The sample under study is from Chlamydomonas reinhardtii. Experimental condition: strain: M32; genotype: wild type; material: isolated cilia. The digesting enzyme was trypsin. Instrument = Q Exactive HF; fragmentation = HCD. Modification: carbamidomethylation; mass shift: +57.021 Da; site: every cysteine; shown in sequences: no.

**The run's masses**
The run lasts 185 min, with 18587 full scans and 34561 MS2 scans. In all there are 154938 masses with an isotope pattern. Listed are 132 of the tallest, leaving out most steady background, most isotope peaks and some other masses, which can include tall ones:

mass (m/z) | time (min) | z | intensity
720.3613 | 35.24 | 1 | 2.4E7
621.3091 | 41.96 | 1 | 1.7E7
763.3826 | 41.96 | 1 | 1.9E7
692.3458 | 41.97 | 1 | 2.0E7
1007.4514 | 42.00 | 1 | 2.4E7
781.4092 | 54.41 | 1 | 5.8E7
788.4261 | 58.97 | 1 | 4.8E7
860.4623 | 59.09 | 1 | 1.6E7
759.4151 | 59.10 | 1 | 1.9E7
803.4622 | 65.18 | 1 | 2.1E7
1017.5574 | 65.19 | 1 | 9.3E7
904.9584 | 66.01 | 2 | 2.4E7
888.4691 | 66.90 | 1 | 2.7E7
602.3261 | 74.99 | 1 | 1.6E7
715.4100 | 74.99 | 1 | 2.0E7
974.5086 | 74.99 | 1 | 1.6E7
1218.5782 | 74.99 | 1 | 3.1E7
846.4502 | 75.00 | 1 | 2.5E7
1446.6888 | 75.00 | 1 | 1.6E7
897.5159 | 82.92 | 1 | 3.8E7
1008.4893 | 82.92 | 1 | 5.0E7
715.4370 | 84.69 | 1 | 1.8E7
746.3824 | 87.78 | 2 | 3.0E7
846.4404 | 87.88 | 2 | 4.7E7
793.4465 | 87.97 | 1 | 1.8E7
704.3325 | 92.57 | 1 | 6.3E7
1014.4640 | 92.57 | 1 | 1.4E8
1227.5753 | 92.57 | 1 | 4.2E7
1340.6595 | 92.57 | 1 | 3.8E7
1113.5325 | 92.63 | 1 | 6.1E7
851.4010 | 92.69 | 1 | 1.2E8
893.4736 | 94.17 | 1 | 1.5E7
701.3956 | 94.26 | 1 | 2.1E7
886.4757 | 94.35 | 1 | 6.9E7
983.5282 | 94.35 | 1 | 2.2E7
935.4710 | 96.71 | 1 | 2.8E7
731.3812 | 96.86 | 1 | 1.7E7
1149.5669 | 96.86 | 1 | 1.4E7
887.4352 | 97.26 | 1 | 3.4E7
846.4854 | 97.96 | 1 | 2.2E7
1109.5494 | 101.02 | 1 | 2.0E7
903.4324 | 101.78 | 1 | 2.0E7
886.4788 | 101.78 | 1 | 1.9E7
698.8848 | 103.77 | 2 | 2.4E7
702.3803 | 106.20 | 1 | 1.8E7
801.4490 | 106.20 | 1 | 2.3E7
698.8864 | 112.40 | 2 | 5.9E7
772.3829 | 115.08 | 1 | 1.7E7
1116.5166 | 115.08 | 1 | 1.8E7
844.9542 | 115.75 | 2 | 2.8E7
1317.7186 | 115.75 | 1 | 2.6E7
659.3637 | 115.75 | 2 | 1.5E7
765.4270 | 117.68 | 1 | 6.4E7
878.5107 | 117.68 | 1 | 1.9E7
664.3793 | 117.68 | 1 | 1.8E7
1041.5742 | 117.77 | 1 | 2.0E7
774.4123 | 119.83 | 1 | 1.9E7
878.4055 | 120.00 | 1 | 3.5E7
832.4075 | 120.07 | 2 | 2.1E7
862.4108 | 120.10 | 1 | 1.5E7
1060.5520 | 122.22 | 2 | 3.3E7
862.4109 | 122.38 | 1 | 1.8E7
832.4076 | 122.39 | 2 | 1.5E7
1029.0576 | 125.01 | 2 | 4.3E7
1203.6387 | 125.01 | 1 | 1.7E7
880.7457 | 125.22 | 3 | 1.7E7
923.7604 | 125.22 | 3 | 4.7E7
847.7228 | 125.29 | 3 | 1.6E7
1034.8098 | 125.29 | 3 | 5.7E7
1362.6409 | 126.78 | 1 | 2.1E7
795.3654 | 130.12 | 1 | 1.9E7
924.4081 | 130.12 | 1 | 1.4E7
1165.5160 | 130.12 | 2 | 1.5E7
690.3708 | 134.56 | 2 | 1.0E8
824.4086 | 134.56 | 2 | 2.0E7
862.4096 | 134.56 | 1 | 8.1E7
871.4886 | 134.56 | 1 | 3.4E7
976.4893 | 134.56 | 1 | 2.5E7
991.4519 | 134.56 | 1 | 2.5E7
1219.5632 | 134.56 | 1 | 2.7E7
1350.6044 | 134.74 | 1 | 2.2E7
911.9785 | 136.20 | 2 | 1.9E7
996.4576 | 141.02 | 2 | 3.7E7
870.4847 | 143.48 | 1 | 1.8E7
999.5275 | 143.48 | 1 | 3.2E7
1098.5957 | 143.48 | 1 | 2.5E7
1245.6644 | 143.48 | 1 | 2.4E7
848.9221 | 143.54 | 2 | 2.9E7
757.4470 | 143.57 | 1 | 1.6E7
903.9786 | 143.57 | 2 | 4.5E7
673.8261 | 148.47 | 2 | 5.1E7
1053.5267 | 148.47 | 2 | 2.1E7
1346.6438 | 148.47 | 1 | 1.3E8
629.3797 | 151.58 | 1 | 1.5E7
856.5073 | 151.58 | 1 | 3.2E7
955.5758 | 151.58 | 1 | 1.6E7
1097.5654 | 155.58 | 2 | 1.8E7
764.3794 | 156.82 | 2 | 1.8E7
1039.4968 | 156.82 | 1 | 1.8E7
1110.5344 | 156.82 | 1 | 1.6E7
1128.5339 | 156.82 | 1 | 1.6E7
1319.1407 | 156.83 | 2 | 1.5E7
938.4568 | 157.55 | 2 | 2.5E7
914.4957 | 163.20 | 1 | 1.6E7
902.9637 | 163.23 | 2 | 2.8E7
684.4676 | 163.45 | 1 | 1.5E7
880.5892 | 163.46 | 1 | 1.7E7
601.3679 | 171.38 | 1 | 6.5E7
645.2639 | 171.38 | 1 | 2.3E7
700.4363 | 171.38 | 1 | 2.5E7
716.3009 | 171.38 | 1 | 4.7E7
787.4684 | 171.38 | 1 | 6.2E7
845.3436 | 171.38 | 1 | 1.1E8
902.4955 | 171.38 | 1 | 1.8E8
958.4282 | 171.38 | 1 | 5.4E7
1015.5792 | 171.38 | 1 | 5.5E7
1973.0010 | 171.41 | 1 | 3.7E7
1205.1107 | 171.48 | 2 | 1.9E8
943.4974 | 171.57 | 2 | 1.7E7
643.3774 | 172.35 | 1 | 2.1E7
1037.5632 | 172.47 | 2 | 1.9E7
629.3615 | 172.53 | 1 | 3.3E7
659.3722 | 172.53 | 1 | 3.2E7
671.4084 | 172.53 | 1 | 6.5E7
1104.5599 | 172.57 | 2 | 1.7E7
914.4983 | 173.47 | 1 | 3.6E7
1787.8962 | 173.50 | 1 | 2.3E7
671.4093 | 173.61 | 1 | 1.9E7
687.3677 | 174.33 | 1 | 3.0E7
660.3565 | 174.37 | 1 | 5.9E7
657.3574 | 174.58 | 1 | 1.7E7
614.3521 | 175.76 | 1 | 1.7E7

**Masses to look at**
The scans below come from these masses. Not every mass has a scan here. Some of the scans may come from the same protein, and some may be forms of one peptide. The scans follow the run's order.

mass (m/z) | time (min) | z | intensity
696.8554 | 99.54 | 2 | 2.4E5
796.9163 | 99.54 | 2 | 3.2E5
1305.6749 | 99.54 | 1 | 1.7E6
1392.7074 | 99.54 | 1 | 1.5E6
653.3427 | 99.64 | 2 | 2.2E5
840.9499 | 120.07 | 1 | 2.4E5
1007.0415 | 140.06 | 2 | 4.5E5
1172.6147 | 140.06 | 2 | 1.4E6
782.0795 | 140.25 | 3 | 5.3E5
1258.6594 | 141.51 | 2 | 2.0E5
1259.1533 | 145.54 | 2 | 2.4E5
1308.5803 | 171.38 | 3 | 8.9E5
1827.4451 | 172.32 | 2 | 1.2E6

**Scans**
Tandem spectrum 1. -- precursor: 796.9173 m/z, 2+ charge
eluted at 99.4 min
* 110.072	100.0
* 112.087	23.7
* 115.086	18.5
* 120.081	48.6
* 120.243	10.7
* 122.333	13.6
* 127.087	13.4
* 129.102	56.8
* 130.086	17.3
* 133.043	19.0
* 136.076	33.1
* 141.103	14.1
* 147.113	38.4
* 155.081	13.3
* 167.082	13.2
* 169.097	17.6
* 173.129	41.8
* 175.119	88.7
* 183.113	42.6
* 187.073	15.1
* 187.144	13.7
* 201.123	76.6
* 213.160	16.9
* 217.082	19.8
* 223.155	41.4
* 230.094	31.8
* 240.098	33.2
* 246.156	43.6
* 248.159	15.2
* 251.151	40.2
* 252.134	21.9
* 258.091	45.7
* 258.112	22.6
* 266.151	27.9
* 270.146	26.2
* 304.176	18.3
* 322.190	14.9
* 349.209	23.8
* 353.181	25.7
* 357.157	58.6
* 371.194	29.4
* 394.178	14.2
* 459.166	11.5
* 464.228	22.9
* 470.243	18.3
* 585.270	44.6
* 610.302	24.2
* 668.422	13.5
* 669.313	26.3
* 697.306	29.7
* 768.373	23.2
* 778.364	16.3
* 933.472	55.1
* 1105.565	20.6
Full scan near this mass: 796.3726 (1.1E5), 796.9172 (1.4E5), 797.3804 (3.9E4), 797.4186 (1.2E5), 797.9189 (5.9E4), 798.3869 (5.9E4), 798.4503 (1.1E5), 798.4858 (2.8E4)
Fragment matches:
ion	m/z
y(1)-H2O	129.102
y(1)-NH3	130.086
immonium C(cam)	133.043
y(1)	147.113
a(2)	173.129
b(2)-H2O	183.113
b(2)	201.123
y(2)	248.159
b(3)-H2O	270.146
y(3)	349.209
int. PCV	357.157
b(4)-H2O	371.194
y(4)	464.228
int. PCVL	470.243
int. PCVLD	585.270
y(8)	933.472
y(10)	1105.565
Call: ISSTVTAPCVLDTTK (0.99)

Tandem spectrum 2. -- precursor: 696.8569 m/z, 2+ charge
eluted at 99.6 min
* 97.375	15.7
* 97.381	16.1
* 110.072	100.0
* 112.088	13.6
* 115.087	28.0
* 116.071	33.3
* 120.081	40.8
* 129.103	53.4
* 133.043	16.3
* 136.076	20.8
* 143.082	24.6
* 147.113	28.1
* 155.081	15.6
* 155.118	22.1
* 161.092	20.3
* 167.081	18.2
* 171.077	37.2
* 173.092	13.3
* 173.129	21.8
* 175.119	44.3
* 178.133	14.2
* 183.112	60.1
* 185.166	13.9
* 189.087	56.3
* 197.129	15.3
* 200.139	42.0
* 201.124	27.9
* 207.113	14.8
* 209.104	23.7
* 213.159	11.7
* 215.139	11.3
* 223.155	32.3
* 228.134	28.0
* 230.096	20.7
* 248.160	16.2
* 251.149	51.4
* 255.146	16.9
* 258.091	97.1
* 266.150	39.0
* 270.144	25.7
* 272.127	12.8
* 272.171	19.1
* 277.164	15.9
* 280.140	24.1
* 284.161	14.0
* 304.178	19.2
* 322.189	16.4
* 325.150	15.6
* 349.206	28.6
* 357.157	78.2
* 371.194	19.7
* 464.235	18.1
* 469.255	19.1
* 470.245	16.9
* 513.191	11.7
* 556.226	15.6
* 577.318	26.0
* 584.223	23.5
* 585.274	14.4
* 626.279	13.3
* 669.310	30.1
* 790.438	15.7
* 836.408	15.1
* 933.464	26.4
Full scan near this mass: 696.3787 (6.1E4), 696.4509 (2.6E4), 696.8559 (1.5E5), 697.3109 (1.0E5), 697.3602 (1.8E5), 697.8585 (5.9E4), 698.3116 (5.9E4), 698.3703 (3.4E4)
Compared with scan 1, the neutral mass is about 200.12 Da lighter. The two peak together, so the shorter may have broken off the longer in the ion source. Recurring here: that scan's y(1), y(2), y(3), y(4) and y(8).
Fragment matches:
ion	m/z
y(1)-H2O	129.103
immonium C(cam)	133.043
y(1)	147.113
a(2)	161.092
b(2)-H2O	171.077
b(2)	189.087
y(2)	248.160
b(3)-H2O	270.144
y(3)	349.206
b(4)-H2O	371.194
y(4)	464.235
y(5)	577.318
y(7)	836.408
y(8)	933.464
Call: STVTAPCVLDTTK (0.99)

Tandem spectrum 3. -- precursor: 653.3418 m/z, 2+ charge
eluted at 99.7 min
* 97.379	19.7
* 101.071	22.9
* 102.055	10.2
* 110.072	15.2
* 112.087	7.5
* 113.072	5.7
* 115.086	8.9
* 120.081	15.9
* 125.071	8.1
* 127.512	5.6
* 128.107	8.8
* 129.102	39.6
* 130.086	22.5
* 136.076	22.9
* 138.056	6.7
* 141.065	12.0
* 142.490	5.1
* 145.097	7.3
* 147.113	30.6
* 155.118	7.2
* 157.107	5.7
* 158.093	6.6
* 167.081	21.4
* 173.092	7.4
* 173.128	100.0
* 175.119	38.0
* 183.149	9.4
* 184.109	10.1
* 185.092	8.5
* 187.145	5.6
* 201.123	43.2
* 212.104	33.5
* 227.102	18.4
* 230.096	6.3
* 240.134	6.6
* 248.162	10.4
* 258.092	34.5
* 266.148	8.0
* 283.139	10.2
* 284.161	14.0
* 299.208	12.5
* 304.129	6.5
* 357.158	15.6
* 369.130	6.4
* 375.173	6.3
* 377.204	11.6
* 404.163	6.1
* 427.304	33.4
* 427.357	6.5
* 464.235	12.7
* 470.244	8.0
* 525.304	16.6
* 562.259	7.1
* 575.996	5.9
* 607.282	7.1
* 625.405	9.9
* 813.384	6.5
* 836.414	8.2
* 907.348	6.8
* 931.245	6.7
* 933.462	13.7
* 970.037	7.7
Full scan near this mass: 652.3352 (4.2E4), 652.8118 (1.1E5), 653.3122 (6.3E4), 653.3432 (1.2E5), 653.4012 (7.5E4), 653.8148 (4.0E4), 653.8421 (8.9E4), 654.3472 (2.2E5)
Against scan 2, this peptide measures about 87.03 Da lighter. The peaks in common include scan 2's y(1), y(2), y(4), y(7) and y(8).
Fragment matches:
ion	m/z
y(1)-H2O	129.102
y(1)-NH3	130.086
y(1)	147.113
a(2)	173.128
b(2)	201.123
y(2)	248.162
b(3)-H2O	284.161
int. PCV	357.158
y(4)	464.235
int. PCVL	470.244
y(7)	836.414
y(8)	933.462
Call: TVTAPCVLDTTK (0.99)

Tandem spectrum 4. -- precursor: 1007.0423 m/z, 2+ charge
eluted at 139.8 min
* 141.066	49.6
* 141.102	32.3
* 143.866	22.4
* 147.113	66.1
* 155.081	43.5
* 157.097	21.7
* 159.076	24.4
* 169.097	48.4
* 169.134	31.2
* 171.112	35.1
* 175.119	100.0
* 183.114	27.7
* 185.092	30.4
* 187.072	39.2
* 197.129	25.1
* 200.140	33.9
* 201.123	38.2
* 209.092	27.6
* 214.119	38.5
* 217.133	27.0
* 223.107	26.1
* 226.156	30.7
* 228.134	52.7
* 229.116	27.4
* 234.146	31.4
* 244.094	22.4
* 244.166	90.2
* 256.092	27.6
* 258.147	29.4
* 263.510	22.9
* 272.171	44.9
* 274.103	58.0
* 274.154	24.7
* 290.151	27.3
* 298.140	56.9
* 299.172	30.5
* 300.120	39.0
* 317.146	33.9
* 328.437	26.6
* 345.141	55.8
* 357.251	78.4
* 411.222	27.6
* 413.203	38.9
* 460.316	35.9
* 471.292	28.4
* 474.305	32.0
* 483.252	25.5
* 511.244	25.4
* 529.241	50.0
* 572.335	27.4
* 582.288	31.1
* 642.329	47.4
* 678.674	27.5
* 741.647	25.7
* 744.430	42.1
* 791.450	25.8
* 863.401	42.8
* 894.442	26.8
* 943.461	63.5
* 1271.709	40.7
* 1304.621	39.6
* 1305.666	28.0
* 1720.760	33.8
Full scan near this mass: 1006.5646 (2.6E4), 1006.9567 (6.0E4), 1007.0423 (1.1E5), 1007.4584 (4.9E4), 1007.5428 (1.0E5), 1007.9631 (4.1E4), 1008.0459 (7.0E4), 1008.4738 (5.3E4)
Fragment matches:
ion	m/z
b(2)-H2O	141.066
y(1)	147.113
b(2)	159.076
int. AAA	214.119
b(3)-H2O	256.092
b(3)	274.103
int. NIA	299.172
a(4)	317.146
b(4)	345.141
y(3)	357.251
y(4)	471.292
y(5)	572.335
y(7)	744.430
y(13)	1271.709
Call: GTDAVNIAAANSLAATTNPLK (0.90)

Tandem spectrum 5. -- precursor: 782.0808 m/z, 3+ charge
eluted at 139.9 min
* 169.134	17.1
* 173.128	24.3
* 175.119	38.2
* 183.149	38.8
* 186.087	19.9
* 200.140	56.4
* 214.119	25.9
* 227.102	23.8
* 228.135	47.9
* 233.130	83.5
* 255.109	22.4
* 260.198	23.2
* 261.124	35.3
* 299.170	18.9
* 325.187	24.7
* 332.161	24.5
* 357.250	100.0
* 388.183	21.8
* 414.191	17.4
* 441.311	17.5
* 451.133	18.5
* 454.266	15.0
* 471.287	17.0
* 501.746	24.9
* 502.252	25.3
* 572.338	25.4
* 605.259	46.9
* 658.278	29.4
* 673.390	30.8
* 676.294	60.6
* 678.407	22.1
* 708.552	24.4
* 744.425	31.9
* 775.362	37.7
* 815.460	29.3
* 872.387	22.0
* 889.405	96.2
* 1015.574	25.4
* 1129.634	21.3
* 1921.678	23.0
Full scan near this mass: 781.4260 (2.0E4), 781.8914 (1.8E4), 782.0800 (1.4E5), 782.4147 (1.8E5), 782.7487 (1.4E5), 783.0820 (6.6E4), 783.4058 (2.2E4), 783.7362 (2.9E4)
Compared with scan 4, the neutral mass is about 331.15 Da heavier. Shared peaks include scan 4's y(3), y(4), y(5) and y(7). Moved by the same mass: scan 4's b(3) to 605.259 (b(6) here), b(4) to 676.294 (b(7) here).
Fragment matches:
ion	m/z
int. AN	186.087
int. NI-CO	200.140
int. VN	214.119
int. NI	228.135
a(2)	233.130
y(2)	260.198
b(2)	261.124
int. NIA	299.170
int. NPL	325.187
b(3)	332.161
y(3)	357.250
int. ATTN	388.183
y(4)-NH3	454.266
y(4)	471.287
y(5)	572.338
b(6)	605.259
b(7)-H2O	658.278
y(6)	673.390
b(7)	676.294
y(7)	744.425
b(8)	775.362
y(8)	815.460
b(9)-NH3	872.387
b(9)	889.405
y(10)	1015.574
y(11)	1129.634
Call: PYAGTDAVNIAAANSLAATTNPLK (0.99)

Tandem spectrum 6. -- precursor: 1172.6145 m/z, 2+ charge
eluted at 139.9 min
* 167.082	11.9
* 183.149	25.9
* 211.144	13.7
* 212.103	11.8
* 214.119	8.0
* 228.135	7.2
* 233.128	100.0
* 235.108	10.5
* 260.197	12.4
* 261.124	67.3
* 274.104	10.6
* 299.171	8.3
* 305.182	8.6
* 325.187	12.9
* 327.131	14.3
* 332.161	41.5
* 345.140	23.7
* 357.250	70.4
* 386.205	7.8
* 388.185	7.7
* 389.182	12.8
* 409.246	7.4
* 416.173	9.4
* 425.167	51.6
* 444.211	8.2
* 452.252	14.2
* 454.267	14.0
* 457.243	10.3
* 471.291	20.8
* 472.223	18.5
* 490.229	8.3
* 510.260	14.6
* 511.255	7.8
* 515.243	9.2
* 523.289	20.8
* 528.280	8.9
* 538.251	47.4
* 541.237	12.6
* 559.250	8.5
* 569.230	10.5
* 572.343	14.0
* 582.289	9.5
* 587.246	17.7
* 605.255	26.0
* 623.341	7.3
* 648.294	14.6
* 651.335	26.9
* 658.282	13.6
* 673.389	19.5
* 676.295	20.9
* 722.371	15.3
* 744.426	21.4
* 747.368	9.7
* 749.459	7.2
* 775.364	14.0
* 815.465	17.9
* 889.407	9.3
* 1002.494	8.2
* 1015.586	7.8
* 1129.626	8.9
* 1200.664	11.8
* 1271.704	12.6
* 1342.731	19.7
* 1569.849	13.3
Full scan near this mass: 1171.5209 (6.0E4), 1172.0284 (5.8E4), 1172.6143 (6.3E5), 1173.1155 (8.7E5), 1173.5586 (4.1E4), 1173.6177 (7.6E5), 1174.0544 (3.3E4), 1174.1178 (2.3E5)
Same neutral mass as scan 5, at another charge and at about the same time. Shared peaks include scan 5's y(3), y(4), y(5), y(6), y(7), y(8), y(10) and y(11).
Fragment matches:
ion	m/z
int. PL-CO	183.149
int. PL	211.144
int. NP	212.103
int. VN	214.119
int. NI	228.135
a(2)	233.128
int. YA	235.108
y(2)	260.197
b(2)	261.124
int. GTD	274.104
int. NIA	299.171
int. NPL	325.187
b(3)	332.161
int. AGTD	345.140
y(3)	357.250
int. ANSL	386.205
int. ATTN	388.185
b(4)	389.182
y(4)-NH3	454.267
y(4)	471.291
b(5)-H2O	472.223
b(5)	490.229
y(5)	572.343
b(6)-H2O	587.246
b(6)	605.255
b(7)-H2O	658.282
y(6)	673.389
b(7)	676.295
y(7)	744.426
a(8)	747.368
b(8)	775.364
y(8)	815.465
b(9)	889.407
b(10)	1002.494
y(10)	1015.586
y(11)	1129.626
y(12)	1200.664
y(13)	1271.704
y(14)	1342.731
y(16)	1569.849
Call: PYAGTDAVNIAAANSLAATTNPLK (0.99)

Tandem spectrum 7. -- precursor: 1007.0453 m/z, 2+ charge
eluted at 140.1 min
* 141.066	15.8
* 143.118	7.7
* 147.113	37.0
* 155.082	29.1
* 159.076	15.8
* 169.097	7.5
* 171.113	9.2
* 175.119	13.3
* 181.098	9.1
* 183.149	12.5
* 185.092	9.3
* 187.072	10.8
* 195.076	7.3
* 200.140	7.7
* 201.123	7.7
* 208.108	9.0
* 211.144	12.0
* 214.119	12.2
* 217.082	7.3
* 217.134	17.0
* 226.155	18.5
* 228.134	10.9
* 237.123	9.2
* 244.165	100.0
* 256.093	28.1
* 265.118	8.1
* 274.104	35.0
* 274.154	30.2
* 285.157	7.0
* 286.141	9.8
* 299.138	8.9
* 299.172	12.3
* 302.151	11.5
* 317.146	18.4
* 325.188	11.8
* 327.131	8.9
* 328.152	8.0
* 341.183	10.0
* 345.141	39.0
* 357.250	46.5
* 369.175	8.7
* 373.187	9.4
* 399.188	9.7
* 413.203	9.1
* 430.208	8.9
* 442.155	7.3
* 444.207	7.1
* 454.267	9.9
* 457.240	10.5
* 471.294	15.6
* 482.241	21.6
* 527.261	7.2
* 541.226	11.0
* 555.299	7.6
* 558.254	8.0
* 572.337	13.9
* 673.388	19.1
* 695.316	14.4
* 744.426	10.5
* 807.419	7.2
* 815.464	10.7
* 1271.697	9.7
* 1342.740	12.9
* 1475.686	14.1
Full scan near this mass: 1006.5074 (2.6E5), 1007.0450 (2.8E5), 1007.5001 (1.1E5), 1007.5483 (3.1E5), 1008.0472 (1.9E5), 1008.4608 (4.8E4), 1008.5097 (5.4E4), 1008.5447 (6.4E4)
The same precursor as scan 4 and at about the same time. The peaks in common include scan 4's b(3), b(4), y(1), y(3), y(4), y(5), y(7) and y(13).
Fragment matches:
ion	m/z
b(2)-H2O	141.066
y(1)	147.113
b(2)	159.076
int. AAA	214.119
b(3)-H2O	256.093
b(3)	274.104
int. AVN	285.157
int. DAV	286.141
int. NIA	299.172
a(4)	317.146
int. NPL	325.188
b(4)-H2O	327.131
b(4)	345.141
y(3)	357.250
b(5)	444.207
y(4)-NH3	454.267
y(4)	471.294
b(6)-NH3	541.226
b(6)	558.254
y(5)	572.337
y(6)	673.388
y(7)	744.426
y(8)	815.464
y(13)	1271.697
y(14)	1342.740
Call: GTDAVNIAAANSLAATTNPLK (0.99)

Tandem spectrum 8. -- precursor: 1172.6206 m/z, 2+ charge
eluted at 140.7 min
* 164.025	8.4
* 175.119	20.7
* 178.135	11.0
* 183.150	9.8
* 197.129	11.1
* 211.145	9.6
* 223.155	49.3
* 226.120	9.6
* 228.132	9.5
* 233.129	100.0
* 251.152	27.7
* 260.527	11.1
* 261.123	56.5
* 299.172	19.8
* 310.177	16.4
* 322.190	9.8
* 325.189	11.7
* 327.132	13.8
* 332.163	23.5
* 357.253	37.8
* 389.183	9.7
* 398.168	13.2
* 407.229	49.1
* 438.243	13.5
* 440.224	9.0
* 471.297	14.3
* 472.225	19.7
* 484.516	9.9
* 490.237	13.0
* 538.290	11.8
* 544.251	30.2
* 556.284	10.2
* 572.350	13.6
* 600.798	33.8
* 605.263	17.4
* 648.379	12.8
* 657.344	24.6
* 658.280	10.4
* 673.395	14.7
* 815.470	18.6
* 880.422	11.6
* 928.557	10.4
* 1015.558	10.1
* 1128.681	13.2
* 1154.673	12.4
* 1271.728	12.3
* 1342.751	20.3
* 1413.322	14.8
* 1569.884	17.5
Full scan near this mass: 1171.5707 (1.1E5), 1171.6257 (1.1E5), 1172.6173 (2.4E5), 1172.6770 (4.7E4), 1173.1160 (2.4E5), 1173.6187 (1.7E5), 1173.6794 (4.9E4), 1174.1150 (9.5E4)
The same neutral mass as scan 5, in a different charge state. Recurring here: that scan's b(2), b(3), b(6), y(3), y(4), y(5), y(6) and y(8).
Fragment matches:
ion	m/z
int. PL-CO	183.150
int. PL	211.145
a(2)	233.129
b(2)	261.123
int. NIA	299.172
int. NPL	325.189
b(3)	332.163
y(3)	357.253
b(4)	389.183
y(4)	471.297
b(5)-H2O	472.225
b(5)	490.237
y(5)	572.350
b(6)	605.263
b(7)-H2O	658.280
y(6)	673.395
y(8)	815.470
y(9)	928.557
y(13)	1271.728
y(14)	1342.751
y(16)	1569.884
Call: PYAGTDAVNIAAANSLAATTNPLK (0.99)

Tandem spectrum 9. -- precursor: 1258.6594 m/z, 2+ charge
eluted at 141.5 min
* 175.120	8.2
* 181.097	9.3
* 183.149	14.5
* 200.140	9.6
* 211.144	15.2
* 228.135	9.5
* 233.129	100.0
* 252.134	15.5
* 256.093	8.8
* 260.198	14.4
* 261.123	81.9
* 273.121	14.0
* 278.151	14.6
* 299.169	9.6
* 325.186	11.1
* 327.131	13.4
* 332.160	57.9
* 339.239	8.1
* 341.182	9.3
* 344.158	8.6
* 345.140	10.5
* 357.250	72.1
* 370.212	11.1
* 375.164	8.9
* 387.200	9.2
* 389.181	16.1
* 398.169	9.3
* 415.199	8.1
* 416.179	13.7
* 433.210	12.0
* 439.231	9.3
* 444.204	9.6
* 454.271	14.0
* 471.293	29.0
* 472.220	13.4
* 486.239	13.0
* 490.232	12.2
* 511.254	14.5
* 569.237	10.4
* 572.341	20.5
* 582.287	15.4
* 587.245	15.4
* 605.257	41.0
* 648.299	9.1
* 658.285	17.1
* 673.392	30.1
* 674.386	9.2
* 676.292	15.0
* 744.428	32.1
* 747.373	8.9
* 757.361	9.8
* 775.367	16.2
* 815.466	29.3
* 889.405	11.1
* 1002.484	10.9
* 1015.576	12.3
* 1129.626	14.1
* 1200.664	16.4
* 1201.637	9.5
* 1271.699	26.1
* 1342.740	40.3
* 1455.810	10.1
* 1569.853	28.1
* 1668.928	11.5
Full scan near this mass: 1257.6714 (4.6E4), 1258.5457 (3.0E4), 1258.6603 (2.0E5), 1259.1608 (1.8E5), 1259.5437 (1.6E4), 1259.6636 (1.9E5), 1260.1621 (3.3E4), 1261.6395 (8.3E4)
Relative to scan 8, the neutral mass is about 172.08 Da heavier. Recurring here: scan 8's y(3), y(4), y(5), y(6), y(8), y(14) and y(16). Moved by the same mass: that scan's b(2) to 433.210 (b(4) here).
Fragment matches:
ion	m/z
b(3)-H2O	252.134
y(2)	260.198
int. ANS	273.121
int. NPL	325.186
int. PYA	332.160
y(3)-H2O	339.239
int. AANS	344.158
int. AGTD	345.140
y(3)	357.250
int. NIAA	370.212
int. PYAG	389.181
b(4)-H2O	415.199
b(4)	433.210
y(4)-NH3	454.271
y(4)	471.293
b(5)-H2O	486.239
int. PYAGT	490.232
y(5)	572.341
int. PYAGTD	605.257
y(6)	673.392
y(7)	744.428
y(8)	815.466
y(10)	1015.576
y(11)	1129.626
y(12)	1200.664
y(13)	1271.699
y(14)	1342.740
y(15)	1455.810
y(16)	1569.853
y(17)	1668.928
Call: ATPYAGTDAVNIAAANSLAATTNPLK (0.98)

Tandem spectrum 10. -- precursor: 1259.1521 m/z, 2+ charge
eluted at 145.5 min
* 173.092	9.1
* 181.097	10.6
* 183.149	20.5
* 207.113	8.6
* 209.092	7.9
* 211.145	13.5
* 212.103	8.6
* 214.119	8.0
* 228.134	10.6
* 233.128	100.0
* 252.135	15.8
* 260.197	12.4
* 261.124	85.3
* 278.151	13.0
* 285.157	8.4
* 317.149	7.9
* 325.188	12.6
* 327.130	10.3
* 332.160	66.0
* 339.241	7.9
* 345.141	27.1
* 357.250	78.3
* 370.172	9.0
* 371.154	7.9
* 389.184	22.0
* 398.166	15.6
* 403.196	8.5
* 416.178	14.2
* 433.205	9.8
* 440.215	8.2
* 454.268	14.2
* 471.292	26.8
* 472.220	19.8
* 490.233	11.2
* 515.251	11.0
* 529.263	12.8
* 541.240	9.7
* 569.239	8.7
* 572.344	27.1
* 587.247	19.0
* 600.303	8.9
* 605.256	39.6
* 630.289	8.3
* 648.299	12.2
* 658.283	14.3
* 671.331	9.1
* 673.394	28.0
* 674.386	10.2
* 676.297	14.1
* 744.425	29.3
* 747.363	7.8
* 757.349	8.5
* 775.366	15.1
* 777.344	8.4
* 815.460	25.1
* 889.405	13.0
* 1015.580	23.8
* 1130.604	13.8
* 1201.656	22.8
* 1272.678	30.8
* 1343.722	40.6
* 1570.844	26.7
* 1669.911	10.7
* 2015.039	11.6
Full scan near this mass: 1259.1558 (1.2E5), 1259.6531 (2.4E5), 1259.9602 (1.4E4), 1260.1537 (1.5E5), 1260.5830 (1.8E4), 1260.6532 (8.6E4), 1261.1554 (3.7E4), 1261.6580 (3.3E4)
Against scan 9, this peptide measures about 0.99 Da heavier. Shared peaks include that scan's y(2), y(3), y(4), y(5), y(6), y(7), y(8) and y(10). Moved by the same mass: scan 9's y(11) to 1130.604, y(12) to 1201.656, y(13) to 1272.678, y(14) to 1343.722, y(16) to 1570.844.
Fragment matches:
ion	m/z
b(2)	173.092
int. AAA	214.119
b(3)-H2O	252.135
y(2)	260.197
int. AVN	285.157
int. NPL	325.188
int. PYA	332.160
y(3)-H2O	339.241
int. AGTD	345.141
y(3)	357.250
int. PYAG	389.184
b(4)	433.205
y(4)-NH3	454.268
y(4)	471.292
int. PYAGT	490.233
y(5)	572.344
int. PYAGTD	605.256
y(6)	673.394
y(7)	744.425
b(8)	777.344
y(8)	815.460
y(10)	1015.580
y(11)	1130.604
y(12)	1201.656
y(13)	1272.678
y(14)	1343.722
y(16)	1570.844
y(17)	1669.911
Call: ATPYAGTDAVNIAAAN(deam)SLAATTNPLK (0.95)

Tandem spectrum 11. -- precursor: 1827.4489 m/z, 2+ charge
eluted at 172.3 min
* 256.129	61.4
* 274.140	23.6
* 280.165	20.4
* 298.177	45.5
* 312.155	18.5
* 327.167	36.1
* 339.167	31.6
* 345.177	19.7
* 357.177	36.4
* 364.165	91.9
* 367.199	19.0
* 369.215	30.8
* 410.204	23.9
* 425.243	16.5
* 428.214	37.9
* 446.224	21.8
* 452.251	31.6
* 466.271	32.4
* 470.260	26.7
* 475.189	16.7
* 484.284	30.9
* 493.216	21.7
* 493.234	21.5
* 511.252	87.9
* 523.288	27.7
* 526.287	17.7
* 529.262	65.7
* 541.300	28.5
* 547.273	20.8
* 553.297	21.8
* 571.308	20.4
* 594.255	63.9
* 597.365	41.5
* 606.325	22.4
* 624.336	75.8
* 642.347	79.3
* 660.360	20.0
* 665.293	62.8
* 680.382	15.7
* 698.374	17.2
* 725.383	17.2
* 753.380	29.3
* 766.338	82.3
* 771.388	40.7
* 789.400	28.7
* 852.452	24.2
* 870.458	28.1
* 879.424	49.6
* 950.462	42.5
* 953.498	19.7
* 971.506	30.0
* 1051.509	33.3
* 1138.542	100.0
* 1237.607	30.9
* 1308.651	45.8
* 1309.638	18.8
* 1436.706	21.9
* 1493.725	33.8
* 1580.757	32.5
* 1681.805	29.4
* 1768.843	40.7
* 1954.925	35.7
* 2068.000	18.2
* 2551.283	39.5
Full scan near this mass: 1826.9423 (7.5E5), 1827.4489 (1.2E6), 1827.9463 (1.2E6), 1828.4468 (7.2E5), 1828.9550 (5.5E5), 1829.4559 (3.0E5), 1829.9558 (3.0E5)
Fragment matches:
ion	m/z
b(3)-H2O	256.129
b(3)	274.140
int. PVT-H2O	280.165
int. PVT	298.177
b(4)-H2O	327.167
b(4)	345.177
y(3)	364.165
b(5)-H2O	428.214
b(5)	446.224
b(6)-H2O	529.262
b(6)	547.273
y(5)	594.255
int. PVTSVI	597.365
b(7)-H2O	642.347
b(7)	660.360
y(6)	665.293
y(7)	766.338
b(8)-H2O	771.388
b(8)	789.400
b(9)-H2O	870.458
y(8)	879.424
y(9)	950.462
b(10)-H2O	971.506
y(10)	1051.509
y(11)	1138.542
y(12)	1237.607
y(13)	1308.651
y(15)	1436.706
y(16)	1493.725
y(17)	1580.757
y(18)	1681.805
y(19)	1768.843
y(20)	1954.925
y(21)	2068.000
y(26)	2551.283
Call: ATTATTIEVTLPVTSVIWSTSGGAAVSTALTATECGK isolated at M+1 (0.99)

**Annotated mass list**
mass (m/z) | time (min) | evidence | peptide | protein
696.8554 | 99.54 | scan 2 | STVTAPCVLDTTK | Uncharacterized protein (A0A2K3DCH9)
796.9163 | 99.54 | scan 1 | ISSTVTAPCVLDTTK | Uncharacterized protein (A0A2K3DCH9)
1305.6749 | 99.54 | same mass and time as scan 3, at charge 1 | TVTAPCVLDTTK | Uncharacterized protein (A0A2K3DCH9)
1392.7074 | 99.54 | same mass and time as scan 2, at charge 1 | STVTAPCVLDTTK | Uncharacterized protein (A0A2K3DCH9)
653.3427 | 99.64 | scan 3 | TVTAPCVLDTTK | Uncharacterized protein (A0A2K3DCH9)
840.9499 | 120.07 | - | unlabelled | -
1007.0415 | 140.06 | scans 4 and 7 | GTDAVNIAAANSLAATTNPLK | Uncharacterized protein (A0A2K3DCH9)
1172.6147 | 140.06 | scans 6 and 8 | PYAGTDAVNIAAANSLAATTNPLK | Uncharacterized protein (A0A2K3DCH9)
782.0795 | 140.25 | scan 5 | PYAGTDAVNIAAANSLAATTNPLK | Uncharacterized protein (A0A2K3DCH9)
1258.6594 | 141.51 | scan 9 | ATPYAGTDAVNIAAANSLAATTNPLK | Uncharacterized protein (A0A2K3DCH9)
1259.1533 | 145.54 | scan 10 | ATPYAGTDAVNIAAAN(deam)SLAATTNPLK | Uncharacterized protein (A0A2K3DCH9)
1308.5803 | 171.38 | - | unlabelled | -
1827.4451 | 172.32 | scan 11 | ATTATTIEVTLPVTSVIWSTSGGAAVSTALTATECGK isolated at M+1 | Uncharacterized protein (A0A2K3DCH9)

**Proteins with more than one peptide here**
- Scans 1, 2, 3, 4, 5, 6, 7, 8, 9, 10 and 11: 7 peptides of Uncharacterized protein (CHLRE_09g392867v5, A0A2K3DCH9). These scans cover residues 3055-3080, 3142-3156 and 3211-3247 of its 4389 residues.